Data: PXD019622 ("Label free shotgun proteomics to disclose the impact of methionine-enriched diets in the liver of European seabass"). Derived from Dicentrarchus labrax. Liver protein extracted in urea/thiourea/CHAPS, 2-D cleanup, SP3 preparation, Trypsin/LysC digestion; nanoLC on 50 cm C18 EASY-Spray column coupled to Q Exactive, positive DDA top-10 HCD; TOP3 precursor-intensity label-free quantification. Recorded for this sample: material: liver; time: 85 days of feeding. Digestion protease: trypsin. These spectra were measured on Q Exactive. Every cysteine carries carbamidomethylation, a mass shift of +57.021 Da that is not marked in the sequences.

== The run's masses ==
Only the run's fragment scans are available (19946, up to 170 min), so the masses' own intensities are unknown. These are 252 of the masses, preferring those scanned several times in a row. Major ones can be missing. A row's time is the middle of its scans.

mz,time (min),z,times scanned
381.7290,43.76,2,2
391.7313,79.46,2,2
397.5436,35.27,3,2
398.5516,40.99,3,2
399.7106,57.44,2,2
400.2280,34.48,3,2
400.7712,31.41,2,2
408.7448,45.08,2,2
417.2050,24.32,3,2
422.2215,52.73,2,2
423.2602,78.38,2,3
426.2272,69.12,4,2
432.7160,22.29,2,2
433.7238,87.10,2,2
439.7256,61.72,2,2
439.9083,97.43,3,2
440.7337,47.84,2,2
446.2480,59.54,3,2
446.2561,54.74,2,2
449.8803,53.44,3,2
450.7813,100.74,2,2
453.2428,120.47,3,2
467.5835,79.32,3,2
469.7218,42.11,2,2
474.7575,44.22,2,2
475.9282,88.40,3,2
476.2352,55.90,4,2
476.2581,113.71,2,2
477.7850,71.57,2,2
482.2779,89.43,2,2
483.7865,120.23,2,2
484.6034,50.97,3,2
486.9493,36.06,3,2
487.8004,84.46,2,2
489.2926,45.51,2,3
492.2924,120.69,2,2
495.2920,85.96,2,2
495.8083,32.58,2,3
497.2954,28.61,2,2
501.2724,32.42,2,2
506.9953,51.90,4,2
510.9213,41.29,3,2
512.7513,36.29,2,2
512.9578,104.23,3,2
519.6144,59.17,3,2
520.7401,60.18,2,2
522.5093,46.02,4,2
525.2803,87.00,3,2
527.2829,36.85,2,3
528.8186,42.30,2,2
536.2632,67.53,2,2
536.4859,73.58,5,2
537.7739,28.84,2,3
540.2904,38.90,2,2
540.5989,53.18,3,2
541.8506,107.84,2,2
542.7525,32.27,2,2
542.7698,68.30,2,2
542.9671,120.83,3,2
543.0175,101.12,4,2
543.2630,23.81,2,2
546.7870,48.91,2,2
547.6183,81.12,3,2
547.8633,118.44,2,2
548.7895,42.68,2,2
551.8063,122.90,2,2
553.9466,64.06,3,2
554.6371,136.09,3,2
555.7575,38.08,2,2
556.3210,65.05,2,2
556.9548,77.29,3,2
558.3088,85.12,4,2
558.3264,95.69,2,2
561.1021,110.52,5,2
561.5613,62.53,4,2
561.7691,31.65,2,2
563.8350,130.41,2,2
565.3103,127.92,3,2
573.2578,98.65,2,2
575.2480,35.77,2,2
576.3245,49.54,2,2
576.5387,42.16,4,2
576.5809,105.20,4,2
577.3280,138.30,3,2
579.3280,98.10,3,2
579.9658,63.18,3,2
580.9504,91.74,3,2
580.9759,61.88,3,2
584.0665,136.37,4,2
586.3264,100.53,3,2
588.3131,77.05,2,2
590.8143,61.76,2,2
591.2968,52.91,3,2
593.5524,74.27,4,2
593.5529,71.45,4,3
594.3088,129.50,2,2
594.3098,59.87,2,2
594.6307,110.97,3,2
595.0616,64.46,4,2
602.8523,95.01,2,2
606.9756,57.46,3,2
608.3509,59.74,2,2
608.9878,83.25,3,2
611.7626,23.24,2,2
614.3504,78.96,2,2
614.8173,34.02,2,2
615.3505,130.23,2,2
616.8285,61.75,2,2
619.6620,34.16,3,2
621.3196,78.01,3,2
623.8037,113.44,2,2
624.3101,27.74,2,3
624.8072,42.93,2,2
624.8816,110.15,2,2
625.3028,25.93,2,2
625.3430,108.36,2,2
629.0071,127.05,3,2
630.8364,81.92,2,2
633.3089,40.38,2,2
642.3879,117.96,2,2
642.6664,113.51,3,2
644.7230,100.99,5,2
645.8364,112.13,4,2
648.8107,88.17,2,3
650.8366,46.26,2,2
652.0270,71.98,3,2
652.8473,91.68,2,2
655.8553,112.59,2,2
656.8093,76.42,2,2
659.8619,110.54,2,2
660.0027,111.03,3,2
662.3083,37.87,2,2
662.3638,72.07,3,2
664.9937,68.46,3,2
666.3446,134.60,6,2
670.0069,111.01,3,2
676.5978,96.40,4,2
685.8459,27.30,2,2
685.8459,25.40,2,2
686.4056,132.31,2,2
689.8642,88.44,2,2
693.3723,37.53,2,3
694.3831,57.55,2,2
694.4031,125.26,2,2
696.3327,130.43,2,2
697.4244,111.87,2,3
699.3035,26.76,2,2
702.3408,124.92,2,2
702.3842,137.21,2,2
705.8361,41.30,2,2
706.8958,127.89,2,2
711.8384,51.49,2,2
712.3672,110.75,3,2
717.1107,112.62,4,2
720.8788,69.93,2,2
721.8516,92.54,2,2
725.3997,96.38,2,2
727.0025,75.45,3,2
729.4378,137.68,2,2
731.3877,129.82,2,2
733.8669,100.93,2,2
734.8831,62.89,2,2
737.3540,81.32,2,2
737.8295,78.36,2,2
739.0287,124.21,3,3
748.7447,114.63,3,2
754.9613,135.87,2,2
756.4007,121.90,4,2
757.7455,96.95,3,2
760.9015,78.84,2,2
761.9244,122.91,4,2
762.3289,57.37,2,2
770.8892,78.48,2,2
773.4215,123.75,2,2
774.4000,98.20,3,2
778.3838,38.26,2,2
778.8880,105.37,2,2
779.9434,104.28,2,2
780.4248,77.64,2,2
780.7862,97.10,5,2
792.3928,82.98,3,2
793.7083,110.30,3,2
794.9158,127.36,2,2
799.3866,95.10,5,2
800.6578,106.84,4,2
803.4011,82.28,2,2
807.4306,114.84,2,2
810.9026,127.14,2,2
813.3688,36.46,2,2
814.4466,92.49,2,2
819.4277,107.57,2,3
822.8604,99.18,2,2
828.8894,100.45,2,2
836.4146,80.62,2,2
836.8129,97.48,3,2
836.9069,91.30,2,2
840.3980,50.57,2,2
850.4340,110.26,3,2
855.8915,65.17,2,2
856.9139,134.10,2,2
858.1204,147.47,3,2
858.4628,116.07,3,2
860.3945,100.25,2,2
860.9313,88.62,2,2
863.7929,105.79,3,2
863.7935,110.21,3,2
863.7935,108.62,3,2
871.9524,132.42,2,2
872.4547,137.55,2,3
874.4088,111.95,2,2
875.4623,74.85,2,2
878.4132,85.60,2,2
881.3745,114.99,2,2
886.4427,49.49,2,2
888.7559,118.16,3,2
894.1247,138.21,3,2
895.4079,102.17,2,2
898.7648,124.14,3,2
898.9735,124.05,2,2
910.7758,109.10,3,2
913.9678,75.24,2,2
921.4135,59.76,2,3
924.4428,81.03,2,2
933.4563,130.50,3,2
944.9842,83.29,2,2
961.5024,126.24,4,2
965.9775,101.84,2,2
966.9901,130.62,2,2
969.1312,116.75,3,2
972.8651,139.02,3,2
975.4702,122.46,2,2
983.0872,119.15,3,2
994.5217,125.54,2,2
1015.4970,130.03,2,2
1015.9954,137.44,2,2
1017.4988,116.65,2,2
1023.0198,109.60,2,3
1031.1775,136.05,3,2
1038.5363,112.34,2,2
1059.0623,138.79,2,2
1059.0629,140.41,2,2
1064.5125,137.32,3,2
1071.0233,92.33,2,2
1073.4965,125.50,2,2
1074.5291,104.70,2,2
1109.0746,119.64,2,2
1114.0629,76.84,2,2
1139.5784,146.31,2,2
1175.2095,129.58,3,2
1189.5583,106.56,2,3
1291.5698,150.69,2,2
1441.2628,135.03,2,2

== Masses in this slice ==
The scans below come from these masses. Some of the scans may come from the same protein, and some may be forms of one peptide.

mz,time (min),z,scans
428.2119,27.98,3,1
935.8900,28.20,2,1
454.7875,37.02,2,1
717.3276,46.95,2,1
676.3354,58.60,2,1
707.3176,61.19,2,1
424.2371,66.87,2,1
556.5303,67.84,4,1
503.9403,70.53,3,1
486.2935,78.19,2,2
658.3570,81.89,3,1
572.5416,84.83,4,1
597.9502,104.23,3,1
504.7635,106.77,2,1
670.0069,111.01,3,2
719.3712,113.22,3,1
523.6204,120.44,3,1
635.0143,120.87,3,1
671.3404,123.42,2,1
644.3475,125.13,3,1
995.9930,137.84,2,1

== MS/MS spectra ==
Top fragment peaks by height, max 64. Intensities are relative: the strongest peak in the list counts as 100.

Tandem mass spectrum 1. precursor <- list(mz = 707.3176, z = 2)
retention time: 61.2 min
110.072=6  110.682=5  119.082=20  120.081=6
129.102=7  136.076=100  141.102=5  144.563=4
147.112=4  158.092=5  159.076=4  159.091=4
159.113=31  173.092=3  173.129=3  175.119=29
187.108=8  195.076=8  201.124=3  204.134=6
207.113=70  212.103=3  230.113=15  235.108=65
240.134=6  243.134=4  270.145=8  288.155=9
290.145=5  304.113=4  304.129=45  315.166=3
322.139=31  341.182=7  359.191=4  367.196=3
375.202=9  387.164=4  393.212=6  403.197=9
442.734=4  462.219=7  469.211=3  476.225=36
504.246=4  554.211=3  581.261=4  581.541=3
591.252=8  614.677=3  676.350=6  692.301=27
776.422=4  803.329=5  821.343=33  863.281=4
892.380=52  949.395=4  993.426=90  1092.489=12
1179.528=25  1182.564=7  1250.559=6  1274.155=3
Call: YASVTAETDWDR
How sure: 0.99
Interpreted peaks:
m/z 175.119: y1
m/z 290.145: y2
m/z 476.225: y3
m/z 591.252: y4
m/z 692.301: y5
m/z 821.343: y6
m/z 892.380: y7
m/z 993.426: y8
m/z 1092.489: y9
m/z 1179.528: y10
m/z 1250.559: y11
m/z 235.108: b2
m/z 322.139: b3
m/z 158.092: y1-NH3
m/z 803.329: y6-H2O
m/z 581.261: y10-H2O++
m/z 304.129: b3-H2O
m/z 403.197: b4-H2O
m/z 504.246: b5-H2O
m/z 207.113: a2
m/z 159.076: int AS
m/z 159.113: int SV-CO
m/z 173.092: int TA
m/z 173.129: int VT-CO
m/z 187.108: int SV
m/z 201.124: int VT
m/z 270.145: int SVT-H2O
m/z 288.155: int SVT
m/z 359.191: int ASVT
m/z 136.076: imm. Y
m/z 159.091: imm. W

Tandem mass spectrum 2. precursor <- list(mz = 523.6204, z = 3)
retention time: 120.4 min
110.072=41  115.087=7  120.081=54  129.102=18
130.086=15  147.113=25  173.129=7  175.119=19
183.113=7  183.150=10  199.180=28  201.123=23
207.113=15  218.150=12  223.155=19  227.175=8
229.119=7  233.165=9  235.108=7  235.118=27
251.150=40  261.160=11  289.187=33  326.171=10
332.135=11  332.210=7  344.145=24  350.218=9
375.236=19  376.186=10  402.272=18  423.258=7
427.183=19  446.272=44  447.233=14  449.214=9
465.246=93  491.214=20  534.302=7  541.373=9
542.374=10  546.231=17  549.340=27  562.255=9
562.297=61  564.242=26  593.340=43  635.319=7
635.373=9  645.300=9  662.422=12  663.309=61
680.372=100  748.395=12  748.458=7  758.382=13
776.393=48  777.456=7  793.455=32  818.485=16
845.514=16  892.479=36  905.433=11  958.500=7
Call: HPDVDVLISFASLR
How sure: 0.99
Interpreted peaks:
m/z 175.119: y1
m/z 375.236: y3
m/z 446.272: y4
m/z 593.340: y5
m/z 680.372: y6
m/z 793.455: y7
m/z 235.118: b2
m/z 449.214: b4
m/z 564.242: b5
m/z 663.309: b6
m/z 776.393: b7
m/z 562.297: b10++
m/z 332.135: b3-H2O
m/z 546.231: b5-H2O
m/z 645.300: b6-H2O
m/z 758.382: b7-H2O
m/z 958.500: b9-H2O
m/z 635.319: a6
m/z 748.395: a7
m/z 173.129: int IS-CO
m/z 183.113: int IS-H2O
m/z 199.180: int LI-CO
m/z 201.123: int IS
m/z 207.113: int SF-CO
m/z 227.175: int LI
m/z 235.108: int SF
m/z 427.183: int PDVD
m/z 110.072: imm. H
m/z 120.081: imm. F

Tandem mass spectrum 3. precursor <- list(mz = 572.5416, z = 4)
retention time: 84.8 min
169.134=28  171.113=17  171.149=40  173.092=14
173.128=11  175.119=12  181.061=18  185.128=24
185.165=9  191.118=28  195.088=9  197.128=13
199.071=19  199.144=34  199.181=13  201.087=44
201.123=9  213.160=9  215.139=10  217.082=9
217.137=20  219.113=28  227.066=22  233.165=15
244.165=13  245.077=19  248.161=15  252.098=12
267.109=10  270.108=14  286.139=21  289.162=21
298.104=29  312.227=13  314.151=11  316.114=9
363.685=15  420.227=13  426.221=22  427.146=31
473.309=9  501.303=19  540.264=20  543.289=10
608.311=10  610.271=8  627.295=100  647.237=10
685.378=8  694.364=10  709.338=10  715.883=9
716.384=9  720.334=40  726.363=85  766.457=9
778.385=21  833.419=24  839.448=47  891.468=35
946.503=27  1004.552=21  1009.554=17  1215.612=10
Call: no reliable match

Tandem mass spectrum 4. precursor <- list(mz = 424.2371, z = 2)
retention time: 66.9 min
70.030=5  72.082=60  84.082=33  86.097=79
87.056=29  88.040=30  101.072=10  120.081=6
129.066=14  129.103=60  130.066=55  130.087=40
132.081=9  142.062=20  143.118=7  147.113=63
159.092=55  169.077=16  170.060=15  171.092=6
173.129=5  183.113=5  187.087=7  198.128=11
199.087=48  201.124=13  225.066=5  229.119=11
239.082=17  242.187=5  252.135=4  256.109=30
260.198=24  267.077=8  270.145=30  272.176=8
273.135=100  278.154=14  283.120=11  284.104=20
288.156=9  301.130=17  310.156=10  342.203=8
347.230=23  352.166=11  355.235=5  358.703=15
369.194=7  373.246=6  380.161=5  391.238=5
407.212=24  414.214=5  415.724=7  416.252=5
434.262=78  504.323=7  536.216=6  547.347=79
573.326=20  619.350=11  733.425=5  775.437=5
Call: NWISSLK
How sure: 0.99
Interpreted peaks:
m/z 147.113: y1
m/z 260.198: y2
m/z 347.230: y3
m/z 434.262: y4
m/z 547.347: y5
m/z 733.425: y6
m/z 301.130: b2
m/z 414.214: b3
m/z 129.103: y1-H2O
m/z 130.087: y1-NH3
m/z 242.187: y2-H2O
m/z 416.252: y4-H2O
m/z 358.703: y6-NH3++
m/z 283.120: b2-H2O
m/z 284.104: b2-NH3
m/z 87.056: a1
m/z 273.135: a2
m/z 415.724: precursor-NH3++
m/z 173.129: int IS-CO
m/z 183.113: int IS-H2O
m/z 201.124: int IS
m/z 270.145: int ISS-H2O
m/z 288.156: int ISS
m/z 84.082: imm. K-NH3
m/z 86.097: imm. L/I
m/z 159.092: imm. W

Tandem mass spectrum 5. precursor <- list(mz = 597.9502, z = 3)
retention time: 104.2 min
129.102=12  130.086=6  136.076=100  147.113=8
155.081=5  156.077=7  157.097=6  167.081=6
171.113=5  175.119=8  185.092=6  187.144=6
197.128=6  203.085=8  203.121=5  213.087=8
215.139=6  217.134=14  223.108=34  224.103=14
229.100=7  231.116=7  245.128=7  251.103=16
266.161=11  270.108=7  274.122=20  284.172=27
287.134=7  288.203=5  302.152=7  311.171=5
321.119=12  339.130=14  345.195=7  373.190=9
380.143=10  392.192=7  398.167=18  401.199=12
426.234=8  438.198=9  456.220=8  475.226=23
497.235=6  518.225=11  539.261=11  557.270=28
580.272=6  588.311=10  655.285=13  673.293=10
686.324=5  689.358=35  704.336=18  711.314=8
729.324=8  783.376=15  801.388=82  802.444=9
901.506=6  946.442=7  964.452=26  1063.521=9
Call: DGPSVAAMVYPFTGDHK
How sure: 0.99
Interpreted peaks:
m/z 147.113: y1
m/z 284.172: y2
m/z 456.220: y4
m/z 557.270: y5
m/z 704.336: y6
m/z 801.388: y7
m/z 401.199: y7++
m/z 964.452: y8
m/z 1063.521: y9
m/z 270.108: b3
m/z 729.324: b8
m/z 129.102: y1-H2O
m/z 130.086: y1-NH3
m/z 266.161: y2-H2O
m/z 539.261: y5-H2O
m/z 686.324: y6-H2O
m/z 783.376: y7-H2O
m/z 392.192: y7-H2O++
m/z 946.442: y8-H2O
m/z 339.130: b4-H2O
m/z 438.198: b5-H2O
m/z 580.272: b7-H2O
m/z 711.314: b8-H2O
m/z 155.081: int GP
m/z 157.097: int PS-CO
m/z 167.081: int PS-H2O
m/z 171.113: int VA
m/z 185.092: int PS
m/z 203.085: int AM
m/z 203.121: int MV-CO
m/z 217.134: int PF-CO
m/z 231.116: int MV
m/z 245.128: int PF
m/z 274.122: int AAM
m/z 302.152: int AMV
m/z 373.190: int VAAM
m/z 426.234: int PSVAA
m/z 518.225: int PFTGD
m/z 655.285: int PFTGDH
m/z 136.076: imm. Y

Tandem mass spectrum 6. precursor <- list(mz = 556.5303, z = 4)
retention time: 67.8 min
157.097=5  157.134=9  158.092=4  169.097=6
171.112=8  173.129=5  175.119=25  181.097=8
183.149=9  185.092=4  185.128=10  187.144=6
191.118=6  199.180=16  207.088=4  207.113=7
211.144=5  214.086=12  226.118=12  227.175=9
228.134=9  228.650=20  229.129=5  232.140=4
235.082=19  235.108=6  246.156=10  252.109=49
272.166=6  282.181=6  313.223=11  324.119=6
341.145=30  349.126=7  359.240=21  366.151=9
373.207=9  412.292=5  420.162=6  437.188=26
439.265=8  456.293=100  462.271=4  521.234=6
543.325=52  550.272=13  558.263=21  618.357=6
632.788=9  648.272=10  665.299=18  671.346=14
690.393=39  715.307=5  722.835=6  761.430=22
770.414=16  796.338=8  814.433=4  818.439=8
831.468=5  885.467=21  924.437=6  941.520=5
Call: NHNAIDMKPQDPTAFSPLAR
How sure: 0.99
Interpreted peaks:
m/z 175.119: y1
m/z 246.156: y2
m/z 359.240: y3
m/z 456.293: y4
m/z 228.650: y4++
m/z 543.325: y5
m/z 272.166: y5++
m/z 690.393: y6
m/z 761.430: y7
m/z 252.109: b2
m/z 366.151: b3
m/z 437.188: b4
m/z 550.272: b5
m/z 665.299: b6
m/z 796.338: b7
m/z 924.437: b8
m/z 632.788: b11++
m/z 158.092: y1-NH3
m/z 229.129: y2-NH3
m/z 439.265: y4-NH3
m/z 941.520: y9-H2O
m/z 235.082: b2-NH3
m/z 349.126: b3-NH3
m/z 420.162: b4-NH3
m/z 648.272: b6-NH3
m/z 722.835: b13-H2O++
m/z 157.097: int SP-CO
m/z 157.134: int AI-CO
m/z 183.149: int PL-CO
m/z 185.092: int SP
m/z 185.128: int AI
m/z 207.113: int FS-CO
m/z 211.144: int PL
m/z 226.118: int PQ
m/z 235.108: int FS
m/z 282.181: int PLA
m/z 341.145: int PQD

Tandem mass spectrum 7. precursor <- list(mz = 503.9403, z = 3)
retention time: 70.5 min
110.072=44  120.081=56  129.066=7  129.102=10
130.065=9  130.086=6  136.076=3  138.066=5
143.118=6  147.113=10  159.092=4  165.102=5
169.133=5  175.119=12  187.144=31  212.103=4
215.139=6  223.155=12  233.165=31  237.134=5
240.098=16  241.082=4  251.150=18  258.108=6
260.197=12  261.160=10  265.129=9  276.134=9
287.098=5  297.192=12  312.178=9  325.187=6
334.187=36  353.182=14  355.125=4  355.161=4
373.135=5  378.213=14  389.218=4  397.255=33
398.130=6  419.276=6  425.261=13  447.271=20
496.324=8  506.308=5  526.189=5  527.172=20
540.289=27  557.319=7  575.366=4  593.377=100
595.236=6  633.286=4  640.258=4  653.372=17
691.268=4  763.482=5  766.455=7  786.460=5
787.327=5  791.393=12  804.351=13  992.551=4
Call: LFQEDNGLPVHIK
How sure: 0.99
Interpreted peaks:
m/z 147.113: y1
m/z 260.197: y2
m/z 397.255: y3
m/z 496.324: y4
m/z 593.377: y5
m/z 297.192: y5++
m/z 763.482: y7
m/z 992.551: y9
m/z 261.160: b2
m/z 389.218: b3
m/z 633.286: b5
m/z 804.351: b7
m/z 129.102: y1-H2O
m/z 130.086: y1-NH3
m/z 787.327: b7-NH3
m/z 233.165: a2
m/z 223.155: int HI-CO
m/z 237.134: int VH
m/z 240.098: int QE-H2O
m/z 251.150: int HI
m/z 258.108: int QE
m/z 276.134: int FQ
m/z 287.098: int DNG
m/z 334.187: int PVH
m/z 355.125: int QED-H2O
m/z 373.135: int QED
m/z 447.271: int LPVH
m/z 110.072: imm. H
m/z 120.081: imm. F

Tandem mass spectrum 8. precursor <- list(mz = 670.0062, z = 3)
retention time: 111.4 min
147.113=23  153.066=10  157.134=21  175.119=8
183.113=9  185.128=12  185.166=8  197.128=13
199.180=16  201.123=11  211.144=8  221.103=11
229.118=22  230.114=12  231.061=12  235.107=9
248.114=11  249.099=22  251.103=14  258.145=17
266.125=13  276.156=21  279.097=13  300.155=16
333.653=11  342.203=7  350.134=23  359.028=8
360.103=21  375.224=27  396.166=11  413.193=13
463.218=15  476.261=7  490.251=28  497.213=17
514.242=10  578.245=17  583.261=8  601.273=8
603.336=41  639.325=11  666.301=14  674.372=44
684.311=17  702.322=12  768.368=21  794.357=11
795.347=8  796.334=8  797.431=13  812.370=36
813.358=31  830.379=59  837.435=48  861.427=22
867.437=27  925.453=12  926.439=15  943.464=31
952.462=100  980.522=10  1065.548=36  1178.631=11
Call: QHFTSTQLLDYALDVEK
How sure: 0.99
Interpreted peaks:
m/z 147.113: y1
m/z 276.156: y2
m/z 375.224: y3
m/z 490.251: y4
m/z 603.336: y5
m/z 674.372: y6
m/z 837.435: y7
m/z 952.462: y8
m/z 1065.548: y9
m/z 1178.631: y10
m/z 266.125: b2
m/z 413.193: b3
m/z 514.242: b4
m/z 601.273: b5
m/z 702.322: b6
m/z 830.379: b7
m/z 943.464: b8
m/z 258.145: y2-H2O
m/z 248.114: b2-H2O
m/z 249.099: b2-NH3
m/z 396.166: b3-NH3
m/z 497.213: b4-NH3
m/z 583.261: b5-H2O
m/z 684.311: b6-H2O
m/z 812.370: b7-H2O
m/z 813.358: b7-NH3
m/z 925.453: b8-H2O
m/z 926.439: b8-NH3
m/z 157.134: int AL-CO
m/z 185.128: int AL
m/z 201.123: int LD-CO
m/z 229.118: int LD
m/z 230.114: int TQ
m/z 235.107: int YA
m/z 251.103: int DY-CO
m/z 279.097: int DY
m/z 300.155: int ALD
m/z 342.203: int LLD
m/z 350.134: int DYA
m/z 463.218: int LDYA

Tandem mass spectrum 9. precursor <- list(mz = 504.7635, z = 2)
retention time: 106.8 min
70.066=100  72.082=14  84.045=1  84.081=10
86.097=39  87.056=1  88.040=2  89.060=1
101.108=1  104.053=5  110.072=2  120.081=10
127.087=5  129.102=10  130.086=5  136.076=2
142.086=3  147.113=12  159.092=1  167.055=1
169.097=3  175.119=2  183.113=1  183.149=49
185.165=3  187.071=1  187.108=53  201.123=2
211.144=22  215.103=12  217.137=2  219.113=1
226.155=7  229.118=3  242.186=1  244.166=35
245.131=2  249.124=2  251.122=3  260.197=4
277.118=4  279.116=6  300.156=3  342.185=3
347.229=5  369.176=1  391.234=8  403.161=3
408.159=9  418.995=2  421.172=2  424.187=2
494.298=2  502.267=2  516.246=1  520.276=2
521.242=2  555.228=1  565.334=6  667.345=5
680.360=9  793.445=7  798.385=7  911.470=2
Call: PLMFEFPK
How sure: 0.99
Interpreted peaks:
m/z 147.113: y1
m/z 244.166: y2
m/z 391.234: y3
m/z 520.276: y4
m/z 667.345: y5
m/z 798.385: y6
m/z 911.470: y7
m/z 211.144: b2
m/z 342.185: b3
m/z 129.102: y1-H2O
m/z 130.086: y1-NH3
m/z 226.155: y2-H2O
m/z 502.267: y4-H2O
m/z 183.149: a2
m/z 217.137: int LM-CO
m/z 245.131: int LM
m/z 249.124: int FE-CO
m/z 251.122: int MF-CO
m/z 277.118: int FE
m/z 279.116: int MF
m/z 408.159: int MFE
m/z 424.187: int FEF
m/z 521.242: int LMFE
m/z 555.228: int MFEF
m/z 70.066: imm. P
m/z 84.045: imm. E-H2O
m/z 84.081: imm. K-NH3
m/z 86.097: imm. L/I
m/z 101.108: imm. K
m/z 104.053: imm. M
m/z 120.081: imm. F

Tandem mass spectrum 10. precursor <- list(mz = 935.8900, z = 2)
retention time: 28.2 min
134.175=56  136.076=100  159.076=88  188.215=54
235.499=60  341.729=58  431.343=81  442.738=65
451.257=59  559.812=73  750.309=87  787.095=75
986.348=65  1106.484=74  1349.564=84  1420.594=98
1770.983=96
Call: YSAEANEEQVDCEQAK
How sure: 0.90
Interpreted peaks:
m/z 750.309: y6
m/z 1106.484: y9
m/z 1349.564: y11
m/z 1420.594: y12
m/z 136.076: imm. Y

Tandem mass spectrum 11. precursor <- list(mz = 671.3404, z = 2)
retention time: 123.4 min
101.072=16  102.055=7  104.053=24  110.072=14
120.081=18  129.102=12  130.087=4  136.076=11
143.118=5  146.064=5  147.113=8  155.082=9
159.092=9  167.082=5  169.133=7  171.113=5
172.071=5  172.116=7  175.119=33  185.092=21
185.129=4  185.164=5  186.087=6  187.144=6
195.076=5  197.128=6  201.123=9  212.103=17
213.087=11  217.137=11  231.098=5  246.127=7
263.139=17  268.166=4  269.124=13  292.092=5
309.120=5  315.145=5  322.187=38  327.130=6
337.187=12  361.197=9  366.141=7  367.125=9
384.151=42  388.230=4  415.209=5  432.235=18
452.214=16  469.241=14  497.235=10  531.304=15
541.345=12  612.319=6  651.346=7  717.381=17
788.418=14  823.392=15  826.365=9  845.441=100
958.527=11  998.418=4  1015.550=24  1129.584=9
Call: DPNGIGAWVAWR
How sure: 0.99
Interpreted peaks:
m/z 175.119: y1
m/z 361.197: y2
m/z 432.235: y3
m/z 531.304: y4
m/z 717.381: y5
m/z 788.418: y6
m/z 845.441: y7
m/z 958.527: y8
m/z 1015.550: y9
m/z 1129.584: y10
m/z 213.087: b2
m/z 327.130: b3
m/z 384.151: b4
m/z 497.235: b5
m/z 415.209: y3-NH3
m/z 195.076: b2-H2O
m/z 309.120: b3-H2O
m/z 366.141: b4-H2O
m/z 367.125: b4-NH3
m/z 185.092: a2
m/z 469.241: a5
m/z 143.118: int GI-CO
m/z 171.113: int GI
m/z 172.071: int NG
m/z 212.103: int PN
m/z 269.124: int PNG
m/z 315.145: int GAW
m/z 159.092: imm. W

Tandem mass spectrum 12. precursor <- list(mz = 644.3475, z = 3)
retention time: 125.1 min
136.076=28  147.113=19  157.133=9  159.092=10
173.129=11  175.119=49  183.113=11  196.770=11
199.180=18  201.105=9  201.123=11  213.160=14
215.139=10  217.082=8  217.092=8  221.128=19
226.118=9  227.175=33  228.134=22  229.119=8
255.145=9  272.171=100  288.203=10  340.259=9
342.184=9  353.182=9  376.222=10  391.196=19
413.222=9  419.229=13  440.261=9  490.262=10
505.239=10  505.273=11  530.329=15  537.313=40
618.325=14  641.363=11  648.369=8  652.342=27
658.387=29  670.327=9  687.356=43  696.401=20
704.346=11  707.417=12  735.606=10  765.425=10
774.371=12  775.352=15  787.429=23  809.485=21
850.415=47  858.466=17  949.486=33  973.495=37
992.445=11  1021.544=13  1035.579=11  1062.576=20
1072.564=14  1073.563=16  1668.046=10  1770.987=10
Call: INYVQLQVDAEQELIR
How sure: 0.99
Interpreted peaks:
m/z 175.119: y1
m/z 288.203: y2
m/z 530.329: y4
m/z 658.387: y5
m/z 787.429: y6
m/z 858.466: y7
m/z 973.495: y8
m/z 1072.564: y9
m/z 228.134: b2
m/z 391.196: b3
m/z 490.262: b4
m/z 618.325: b5
m/z 1073.563: b9
m/z 641.363: y5-NH3
m/z 505.239: int NYVQ
m/z 136.076: imm. Y

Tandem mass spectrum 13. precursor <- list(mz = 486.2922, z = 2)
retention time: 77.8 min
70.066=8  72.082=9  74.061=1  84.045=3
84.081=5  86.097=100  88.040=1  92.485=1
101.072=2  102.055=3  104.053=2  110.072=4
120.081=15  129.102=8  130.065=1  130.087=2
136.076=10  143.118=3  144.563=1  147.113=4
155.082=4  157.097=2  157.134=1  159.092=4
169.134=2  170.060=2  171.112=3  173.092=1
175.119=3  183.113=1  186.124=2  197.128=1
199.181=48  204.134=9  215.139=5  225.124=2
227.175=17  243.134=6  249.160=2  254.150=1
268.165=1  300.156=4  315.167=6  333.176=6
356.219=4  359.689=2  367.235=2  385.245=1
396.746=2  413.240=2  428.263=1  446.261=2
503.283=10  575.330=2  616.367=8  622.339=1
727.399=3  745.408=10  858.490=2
Call: LLELGLEGK
How sure: 0.99
Interpreted peaks:
m/z 147.113: y1
m/z 204.134: y2
m/z 333.176: y3
m/z 446.261: y4
m/z 503.283: y5
m/z 616.367: y6
m/z 745.408: y7
m/z 858.490: y8
m/z 227.175: b2
m/z 356.219: b3
m/z 129.102: y1-H2O
m/z 130.087: y1-NH3
m/z 186.124: y2-H2O
m/z 315.167: y3-H2O
m/z 727.399: y7-H2O
m/z 199.181: a2
m/z 143.118: int LG-CO
m/z 171.112: int LG
m/z 215.139: int LE-CO
m/z 225.124: int LE-H2O
m/z 243.134: int LE
m/z 300.156: int ELG
m/z 413.240: int LELG
m/z 84.045: imm. E-H2O
m/z 84.081: imm. K-NH3
m/z 86.097: imm. L/I
m/z 102.055: imm. E

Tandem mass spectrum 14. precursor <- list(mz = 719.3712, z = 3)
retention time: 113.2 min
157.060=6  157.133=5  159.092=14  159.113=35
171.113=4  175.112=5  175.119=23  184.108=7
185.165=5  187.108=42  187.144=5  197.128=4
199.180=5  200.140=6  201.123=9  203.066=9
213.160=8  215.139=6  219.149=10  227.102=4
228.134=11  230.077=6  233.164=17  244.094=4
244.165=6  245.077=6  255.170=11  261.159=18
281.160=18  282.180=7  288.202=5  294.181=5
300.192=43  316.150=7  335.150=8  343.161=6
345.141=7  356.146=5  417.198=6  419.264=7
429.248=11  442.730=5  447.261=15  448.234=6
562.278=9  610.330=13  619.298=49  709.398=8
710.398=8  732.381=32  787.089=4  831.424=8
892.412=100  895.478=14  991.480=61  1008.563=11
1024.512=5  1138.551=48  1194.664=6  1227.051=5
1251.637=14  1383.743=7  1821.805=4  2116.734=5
Call: MATAGRKSVLFVCLGNICR picked at isotope +3
How sure: 0.90
Interpreted peaks:
m/z 175.119: y1
m/z 335.150: y2
m/z 448.234: y3
m/z 562.278: y4
m/z 619.298: y5
m/z 732.381: y6
m/z 892.412: y7
m/z 991.480: y8
m/z 1138.551: y9
m/z 1251.637: y10
m/z 159.113: int SV-CO
m/z 171.113: int LG
m/z 185.165: int VL-CO
m/z 187.108: int SV
m/z 200.140: int NI-CO
m/z 213.160: int VL
m/z 228.134: int NI
m/z 233.164: int LF-CO
m/z 261.159: int LF
m/z 282.180: int SVL-H2O
m/z 300.192: int SVL
m/z 447.261: int SVLF

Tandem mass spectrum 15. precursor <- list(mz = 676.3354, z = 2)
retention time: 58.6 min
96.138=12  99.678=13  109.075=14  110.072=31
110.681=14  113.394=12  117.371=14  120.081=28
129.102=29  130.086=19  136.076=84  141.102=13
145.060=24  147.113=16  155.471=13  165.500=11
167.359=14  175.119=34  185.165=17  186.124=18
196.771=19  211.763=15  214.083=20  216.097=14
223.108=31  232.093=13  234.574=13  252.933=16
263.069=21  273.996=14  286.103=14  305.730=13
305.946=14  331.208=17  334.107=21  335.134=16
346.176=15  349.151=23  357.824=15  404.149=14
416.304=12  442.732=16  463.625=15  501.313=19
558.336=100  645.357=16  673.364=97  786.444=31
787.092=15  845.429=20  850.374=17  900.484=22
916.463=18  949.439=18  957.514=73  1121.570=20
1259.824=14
Call: SGSYGNLDGGIGVR
How sure: 0.99
Interpreted peaks:
m/z 175.119: y1
m/z 331.208: y3
m/z 501.313: y5
m/z 558.336: y6
m/z 673.364: y7
m/z 786.444: y8
m/z 900.484: y9
m/z 957.514: y10
m/z 145.060: b2
m/z 232.093: b3
m/z 214.083: b3-H2O
m/z 335.134: int YGN
m/z 136.076: imm. Y

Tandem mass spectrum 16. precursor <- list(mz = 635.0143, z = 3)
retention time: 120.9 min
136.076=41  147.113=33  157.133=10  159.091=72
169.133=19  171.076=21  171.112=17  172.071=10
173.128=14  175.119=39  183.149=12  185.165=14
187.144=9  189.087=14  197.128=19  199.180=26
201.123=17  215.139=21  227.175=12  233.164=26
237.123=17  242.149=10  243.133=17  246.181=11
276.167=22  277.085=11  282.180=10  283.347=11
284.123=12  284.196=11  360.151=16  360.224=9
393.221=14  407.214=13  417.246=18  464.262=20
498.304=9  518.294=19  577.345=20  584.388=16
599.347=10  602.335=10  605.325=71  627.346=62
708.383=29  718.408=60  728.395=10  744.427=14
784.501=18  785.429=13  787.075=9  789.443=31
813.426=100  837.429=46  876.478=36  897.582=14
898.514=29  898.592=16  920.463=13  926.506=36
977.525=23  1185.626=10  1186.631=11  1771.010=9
Call: LRDLEWLTSALSTGNVK
How sure: 0.99
Interpreted peaks:
m/z 147.113: y1
m/z 246.181: y2
m/z 360.224: y3
m/z 417.246: y4
m/z 518.294: y5
m/z 605.325: y6
m/z 718.408: y7
m/z 789.443: y8
m/z 876.478: y9
m/z 977.525: y10
m/z 498.304: b4
m/z 627.346: b5
m/z 813.426: b6
m/z 407.214: b6++
m/z 926.506: b7
m/z 1185.626: b10
m/z 599.347: a5
m/z 785.429: a6
m/z 898.514: a7
m/z 171.076: int TS-H2O
m/z 172.071: int GN
m/z 173.128: int LS-CO
m/z 187.144: int LT-CO
m/z 189.087: int TS
m/z 197.128: int LT-H2O
m/z 201.123: int LS
m/z 215.139: int LT
m/z 243.133: int LE
m/z 360.151: int STGN
m/z 159.091: imm. W
m/z 1186.631: b10 isotope

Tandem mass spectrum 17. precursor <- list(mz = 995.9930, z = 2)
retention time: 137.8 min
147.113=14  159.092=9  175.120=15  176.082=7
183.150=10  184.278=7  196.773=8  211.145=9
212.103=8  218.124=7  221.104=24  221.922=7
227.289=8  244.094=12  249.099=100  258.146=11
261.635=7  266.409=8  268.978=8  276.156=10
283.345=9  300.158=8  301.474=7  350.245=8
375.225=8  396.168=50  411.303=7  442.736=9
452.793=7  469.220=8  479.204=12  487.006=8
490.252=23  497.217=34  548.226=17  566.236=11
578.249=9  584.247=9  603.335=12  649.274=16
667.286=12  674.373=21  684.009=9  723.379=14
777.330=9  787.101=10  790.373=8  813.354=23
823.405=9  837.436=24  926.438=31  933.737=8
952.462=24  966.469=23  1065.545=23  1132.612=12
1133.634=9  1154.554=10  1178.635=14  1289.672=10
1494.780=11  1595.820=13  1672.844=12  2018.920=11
Compared with scan 8, this peptide measures about 17.03 Da lighter. The peaks in common include that scan's y3, y4, y5, y6, y7, y8, y9 and y10. Moved by the same mass: that scan's b2 to 249.099, b3 to 396.168, b4 to 497.217, b5 to 584.247, b7 to 813.354.
Call: (pyro)-QHFTSTQLLDYALDVEK
How sure: 0.99
Interpreted peaks:
m/z 147.113: y1
m/z 276.156: y2
m/z 375.225: y3
m/z 490.252: y4
m/z 603.335: y5
m/z 674.373: y6
m/z 837.436: y7
m/z 952.462: y8
m/z 1065.545: y9
m/z 1178.635: y10
m/z 1494.780: y13
m/z 1595.820: y14
m/z 249.099: b2
m/z 396.168: b3
m/z 497.217: b4
m/z 584.247: b5
m/z 813.354: b7
m/z 926.438: b8
m/z 1154.554: b10
m/z 258.146: y2-H2O
m/z 1289.672: y11-NH3
m/z 479.204: b4-H2O
m/z 566.236: b5-H2O
m/z 667.286: b6-H2O
m/z 221.104: a2
m/z 469.220: a4
m/z 300.158: int ALD

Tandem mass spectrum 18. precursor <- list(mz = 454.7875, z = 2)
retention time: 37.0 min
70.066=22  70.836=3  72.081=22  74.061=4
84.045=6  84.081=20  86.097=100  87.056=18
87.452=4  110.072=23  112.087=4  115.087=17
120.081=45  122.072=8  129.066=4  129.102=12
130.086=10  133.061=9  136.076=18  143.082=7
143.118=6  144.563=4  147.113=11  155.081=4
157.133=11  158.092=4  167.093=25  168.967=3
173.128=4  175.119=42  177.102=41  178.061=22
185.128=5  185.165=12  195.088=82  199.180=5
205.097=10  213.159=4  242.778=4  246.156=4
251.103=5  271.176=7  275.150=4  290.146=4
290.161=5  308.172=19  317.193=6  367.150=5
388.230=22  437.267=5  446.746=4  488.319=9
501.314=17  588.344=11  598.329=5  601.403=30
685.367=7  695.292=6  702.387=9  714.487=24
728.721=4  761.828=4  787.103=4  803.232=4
Call: GHILTVLR
How sure: 0.99
Interpreted peaks:
m/z 175.119: y1
m/z 488.319: y4
m/z 601.403: y5
m/z 714.487: y6
m/z 195.088: b2
m/z 308.172: b3
m/z 158.092: y1-NH3
m/z 271.176: y2-NH3
m/z 290.161: b3-H2O
m/z 167.093: a2
m/z 185.165: int VL-CO
m/z 213.159: int VL
m/z 72.081: imm. V
m/z 74.061: imm. T
m/z 86.097: imm. L/I
m/z 110.072: imm. H
m/z 112.087: imm. R-NH3

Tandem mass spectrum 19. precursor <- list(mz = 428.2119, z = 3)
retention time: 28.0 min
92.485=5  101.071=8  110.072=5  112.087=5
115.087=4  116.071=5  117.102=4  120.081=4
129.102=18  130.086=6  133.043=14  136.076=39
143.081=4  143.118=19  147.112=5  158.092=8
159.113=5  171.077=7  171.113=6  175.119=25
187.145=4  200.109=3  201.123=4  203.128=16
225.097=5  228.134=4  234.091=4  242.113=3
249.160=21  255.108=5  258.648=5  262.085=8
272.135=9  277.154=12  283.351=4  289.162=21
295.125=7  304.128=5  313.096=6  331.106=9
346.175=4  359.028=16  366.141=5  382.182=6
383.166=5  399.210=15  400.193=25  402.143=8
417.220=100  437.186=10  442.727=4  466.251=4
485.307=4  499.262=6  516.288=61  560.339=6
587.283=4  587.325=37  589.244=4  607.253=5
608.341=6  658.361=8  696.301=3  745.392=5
Call: YICTSAAVQNR
How sure: 0.99
Interpreted peaks:
m/z 175.119: y1
m/z 289.162: y2
m/z 417.220: y3
m/z 516.288: y4
m/z 258.648: y4++
m/z 587.325: y5
m/z 658.361: y6
m/z 745.392: y7
m/z 277.154: b2
m/z 437.186: b3
m/z 696.301: b6
m/z 158.092: y1-NH3
m/z 272.135: y2-NH3
m/z 399.210: y3-H2O
m/z 400.193: y3-NH3
m/z 499.262: y4-NH3
m/z 607.253: b5-H2O
m/z 249.160: a2
m/z 115.087: int AA-CO
m/z 143.081: int AA
m/z 143.118: int AV-CO
m/z 171.113: int AV
m/z 228.134: int VQ
m/z 234.091: int CT-CO
m/z 262.085: int CT
m/z 101.071: imm. Q
m/z 112.087: imm. R-NH3
m/z 133.043: imm. C(cam)
m/z 136.076: imm. Y

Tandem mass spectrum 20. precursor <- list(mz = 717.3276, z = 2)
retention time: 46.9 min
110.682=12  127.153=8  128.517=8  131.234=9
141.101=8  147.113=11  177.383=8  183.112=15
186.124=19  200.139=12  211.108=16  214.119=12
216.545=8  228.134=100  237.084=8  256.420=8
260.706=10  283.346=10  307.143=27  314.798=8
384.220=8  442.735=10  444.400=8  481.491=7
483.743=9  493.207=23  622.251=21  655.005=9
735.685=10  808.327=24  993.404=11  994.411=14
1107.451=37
Call: INVNGQWEGECK
How sure: 0.99
Interpreted peaks:
m/z 147.113: y1
m/z 307.143: y2
m/z 493.207: y4
m/z 622.251: y5
m/z 808.327: y6
m/z 993.404: y8
m/z 1107.451: y9
m/z 228.134: b2
m/z 211.108: b2-NH3
m/z 200.139: a2
m/z 186.124: int NV-CO
m/z 214.119: int NV
m/z 994.411: y8 isotope

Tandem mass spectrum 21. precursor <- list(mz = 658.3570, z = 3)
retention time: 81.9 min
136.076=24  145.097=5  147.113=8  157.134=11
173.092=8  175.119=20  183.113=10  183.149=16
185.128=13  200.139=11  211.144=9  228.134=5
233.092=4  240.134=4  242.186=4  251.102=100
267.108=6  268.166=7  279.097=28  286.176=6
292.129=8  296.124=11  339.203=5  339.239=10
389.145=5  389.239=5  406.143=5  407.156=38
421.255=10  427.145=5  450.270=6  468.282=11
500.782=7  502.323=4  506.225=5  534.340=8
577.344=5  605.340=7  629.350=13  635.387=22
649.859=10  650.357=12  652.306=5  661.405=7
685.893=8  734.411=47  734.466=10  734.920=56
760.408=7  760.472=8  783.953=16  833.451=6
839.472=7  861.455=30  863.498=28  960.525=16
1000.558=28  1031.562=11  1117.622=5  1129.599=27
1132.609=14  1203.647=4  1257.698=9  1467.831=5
Call: DYQVPLKEHEVTIFVR
How sure: 0.99
Interpreted peaks:
m/z 175.119: y1
m/z 421.255: y3
m/z 534.340: y4
m/z 635.387: y5
m/z 863.498: y7
m/z 1000.558: y8
m/z 500.782: y8++
m/z 1129.599: y9
m/z 1257.698: y10
m/z 629.350: y10++
m/z 685.893: y11++
m/z 1467.831: y12
m/z 783.953: y13++
m/z 279.097: b2
m/z 407.156: b3
m/z 506.225: b4
m/z 839.472: y14-NH3++
m/z 389.145: b3-H2O
m/z 251.102: a2
m/z 183.149: int PL-CO
m/z 200.139: int QV-CO
m/z 211.144: int PL
m/z 228.134: int QV
m/z 242.186: int LK
m/z 267.108: int EH
m/z 292.129: int YQ
m/z 339.239: int PLK
m/z 468.282: int PLKE
m/z 605.340: int PLKEH
m/z 136.076: imm. Y
Likely also present: LATAVTEELLEK, charge 2, m/z 658.87; its peaks: y1 147.113, b2 185.128, b3 286.176, y3 389.239, y4 502.323, y6 760.408, y7 861.455, y8 960.525, y9 1031.562, y10 1132.609, y11 1203.647

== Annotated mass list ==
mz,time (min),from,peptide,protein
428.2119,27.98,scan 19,YICTSAAVQNR,ATP-citrate synthase (A0A8C4HXR0)
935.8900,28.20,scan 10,YSAEANEEQVDCEQAK,ero1a
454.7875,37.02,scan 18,GHILTVLR,UDP-glucuronosyltransferase (A0A8P4KNN2)
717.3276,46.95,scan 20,INVNGQWEGECK,crk
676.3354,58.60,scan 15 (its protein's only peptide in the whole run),SGSYGNLDGGIGVR,Cingulin (A0A8C4F1Y5) (rests on one peptide)
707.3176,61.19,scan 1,YASVTAETDWDR,a variant or close relative of ATP-citrate synthase (A0A8C4HXR0)
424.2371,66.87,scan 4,NWISSLK,atic
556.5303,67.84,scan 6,NHNAIDMKPQDPTAFSPLAR,gaa2
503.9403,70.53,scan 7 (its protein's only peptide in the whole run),LFQEDNGLPVHIK,"Cytochrome c oxidase subunit 7A1, mitochondrial (A0A8C4F783) (rests on one peptide)"
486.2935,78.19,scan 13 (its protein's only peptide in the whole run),LLELGLEGK,erap2 (rests on one peptide)
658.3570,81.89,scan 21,DYQVPLKEHEVTIFVR,ATP-citrate synthase (A0A8C4HXR0)
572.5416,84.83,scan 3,unknown,-
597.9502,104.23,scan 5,DGPSVAAMVYPFTGDHK,a variant or close relative of ATP-citrate synthase (A0A8C4HXR0)
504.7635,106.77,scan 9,PLMFEFPK,gaa2
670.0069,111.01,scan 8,QHFTSTQLLDYALDVEK,ATP-citrate synthase (A0A8C4HXR0)
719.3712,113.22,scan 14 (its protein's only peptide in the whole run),MATAGRKSVLFVCLGNICR picked at isotope +3,acp1 (rests on one peptide)
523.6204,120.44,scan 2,HPDVDVLISFASLR,ATP-citrate synthase (A0A8C4HXR0)
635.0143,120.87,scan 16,LRDLEWLTSALSTGNVK,st3gal8
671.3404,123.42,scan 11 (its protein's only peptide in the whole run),DPNGIGAWVAWR,lysozyme (A0A7R6LUA0) (rests on one peptide)
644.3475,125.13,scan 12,INYVQLQVDAEQELIR,twf1a
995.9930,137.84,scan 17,(pyro)-QHFTSTQLLDYALDVEK,ATP-citrate synthase (A0A8C4HXR0)

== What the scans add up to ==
- Scans 1, 2, 5, 8, 17, 19 and 21: 6 peptides of ATP-citrate synthase (A0A8C4HXR0) or of its close relatives.
- Scans 6 and 9: 2 peptides of Alpha glucosidase 2 (gaa2, A0A8C4NY26). These scans cover residues 708-727 and 761-768 of its 970 residues.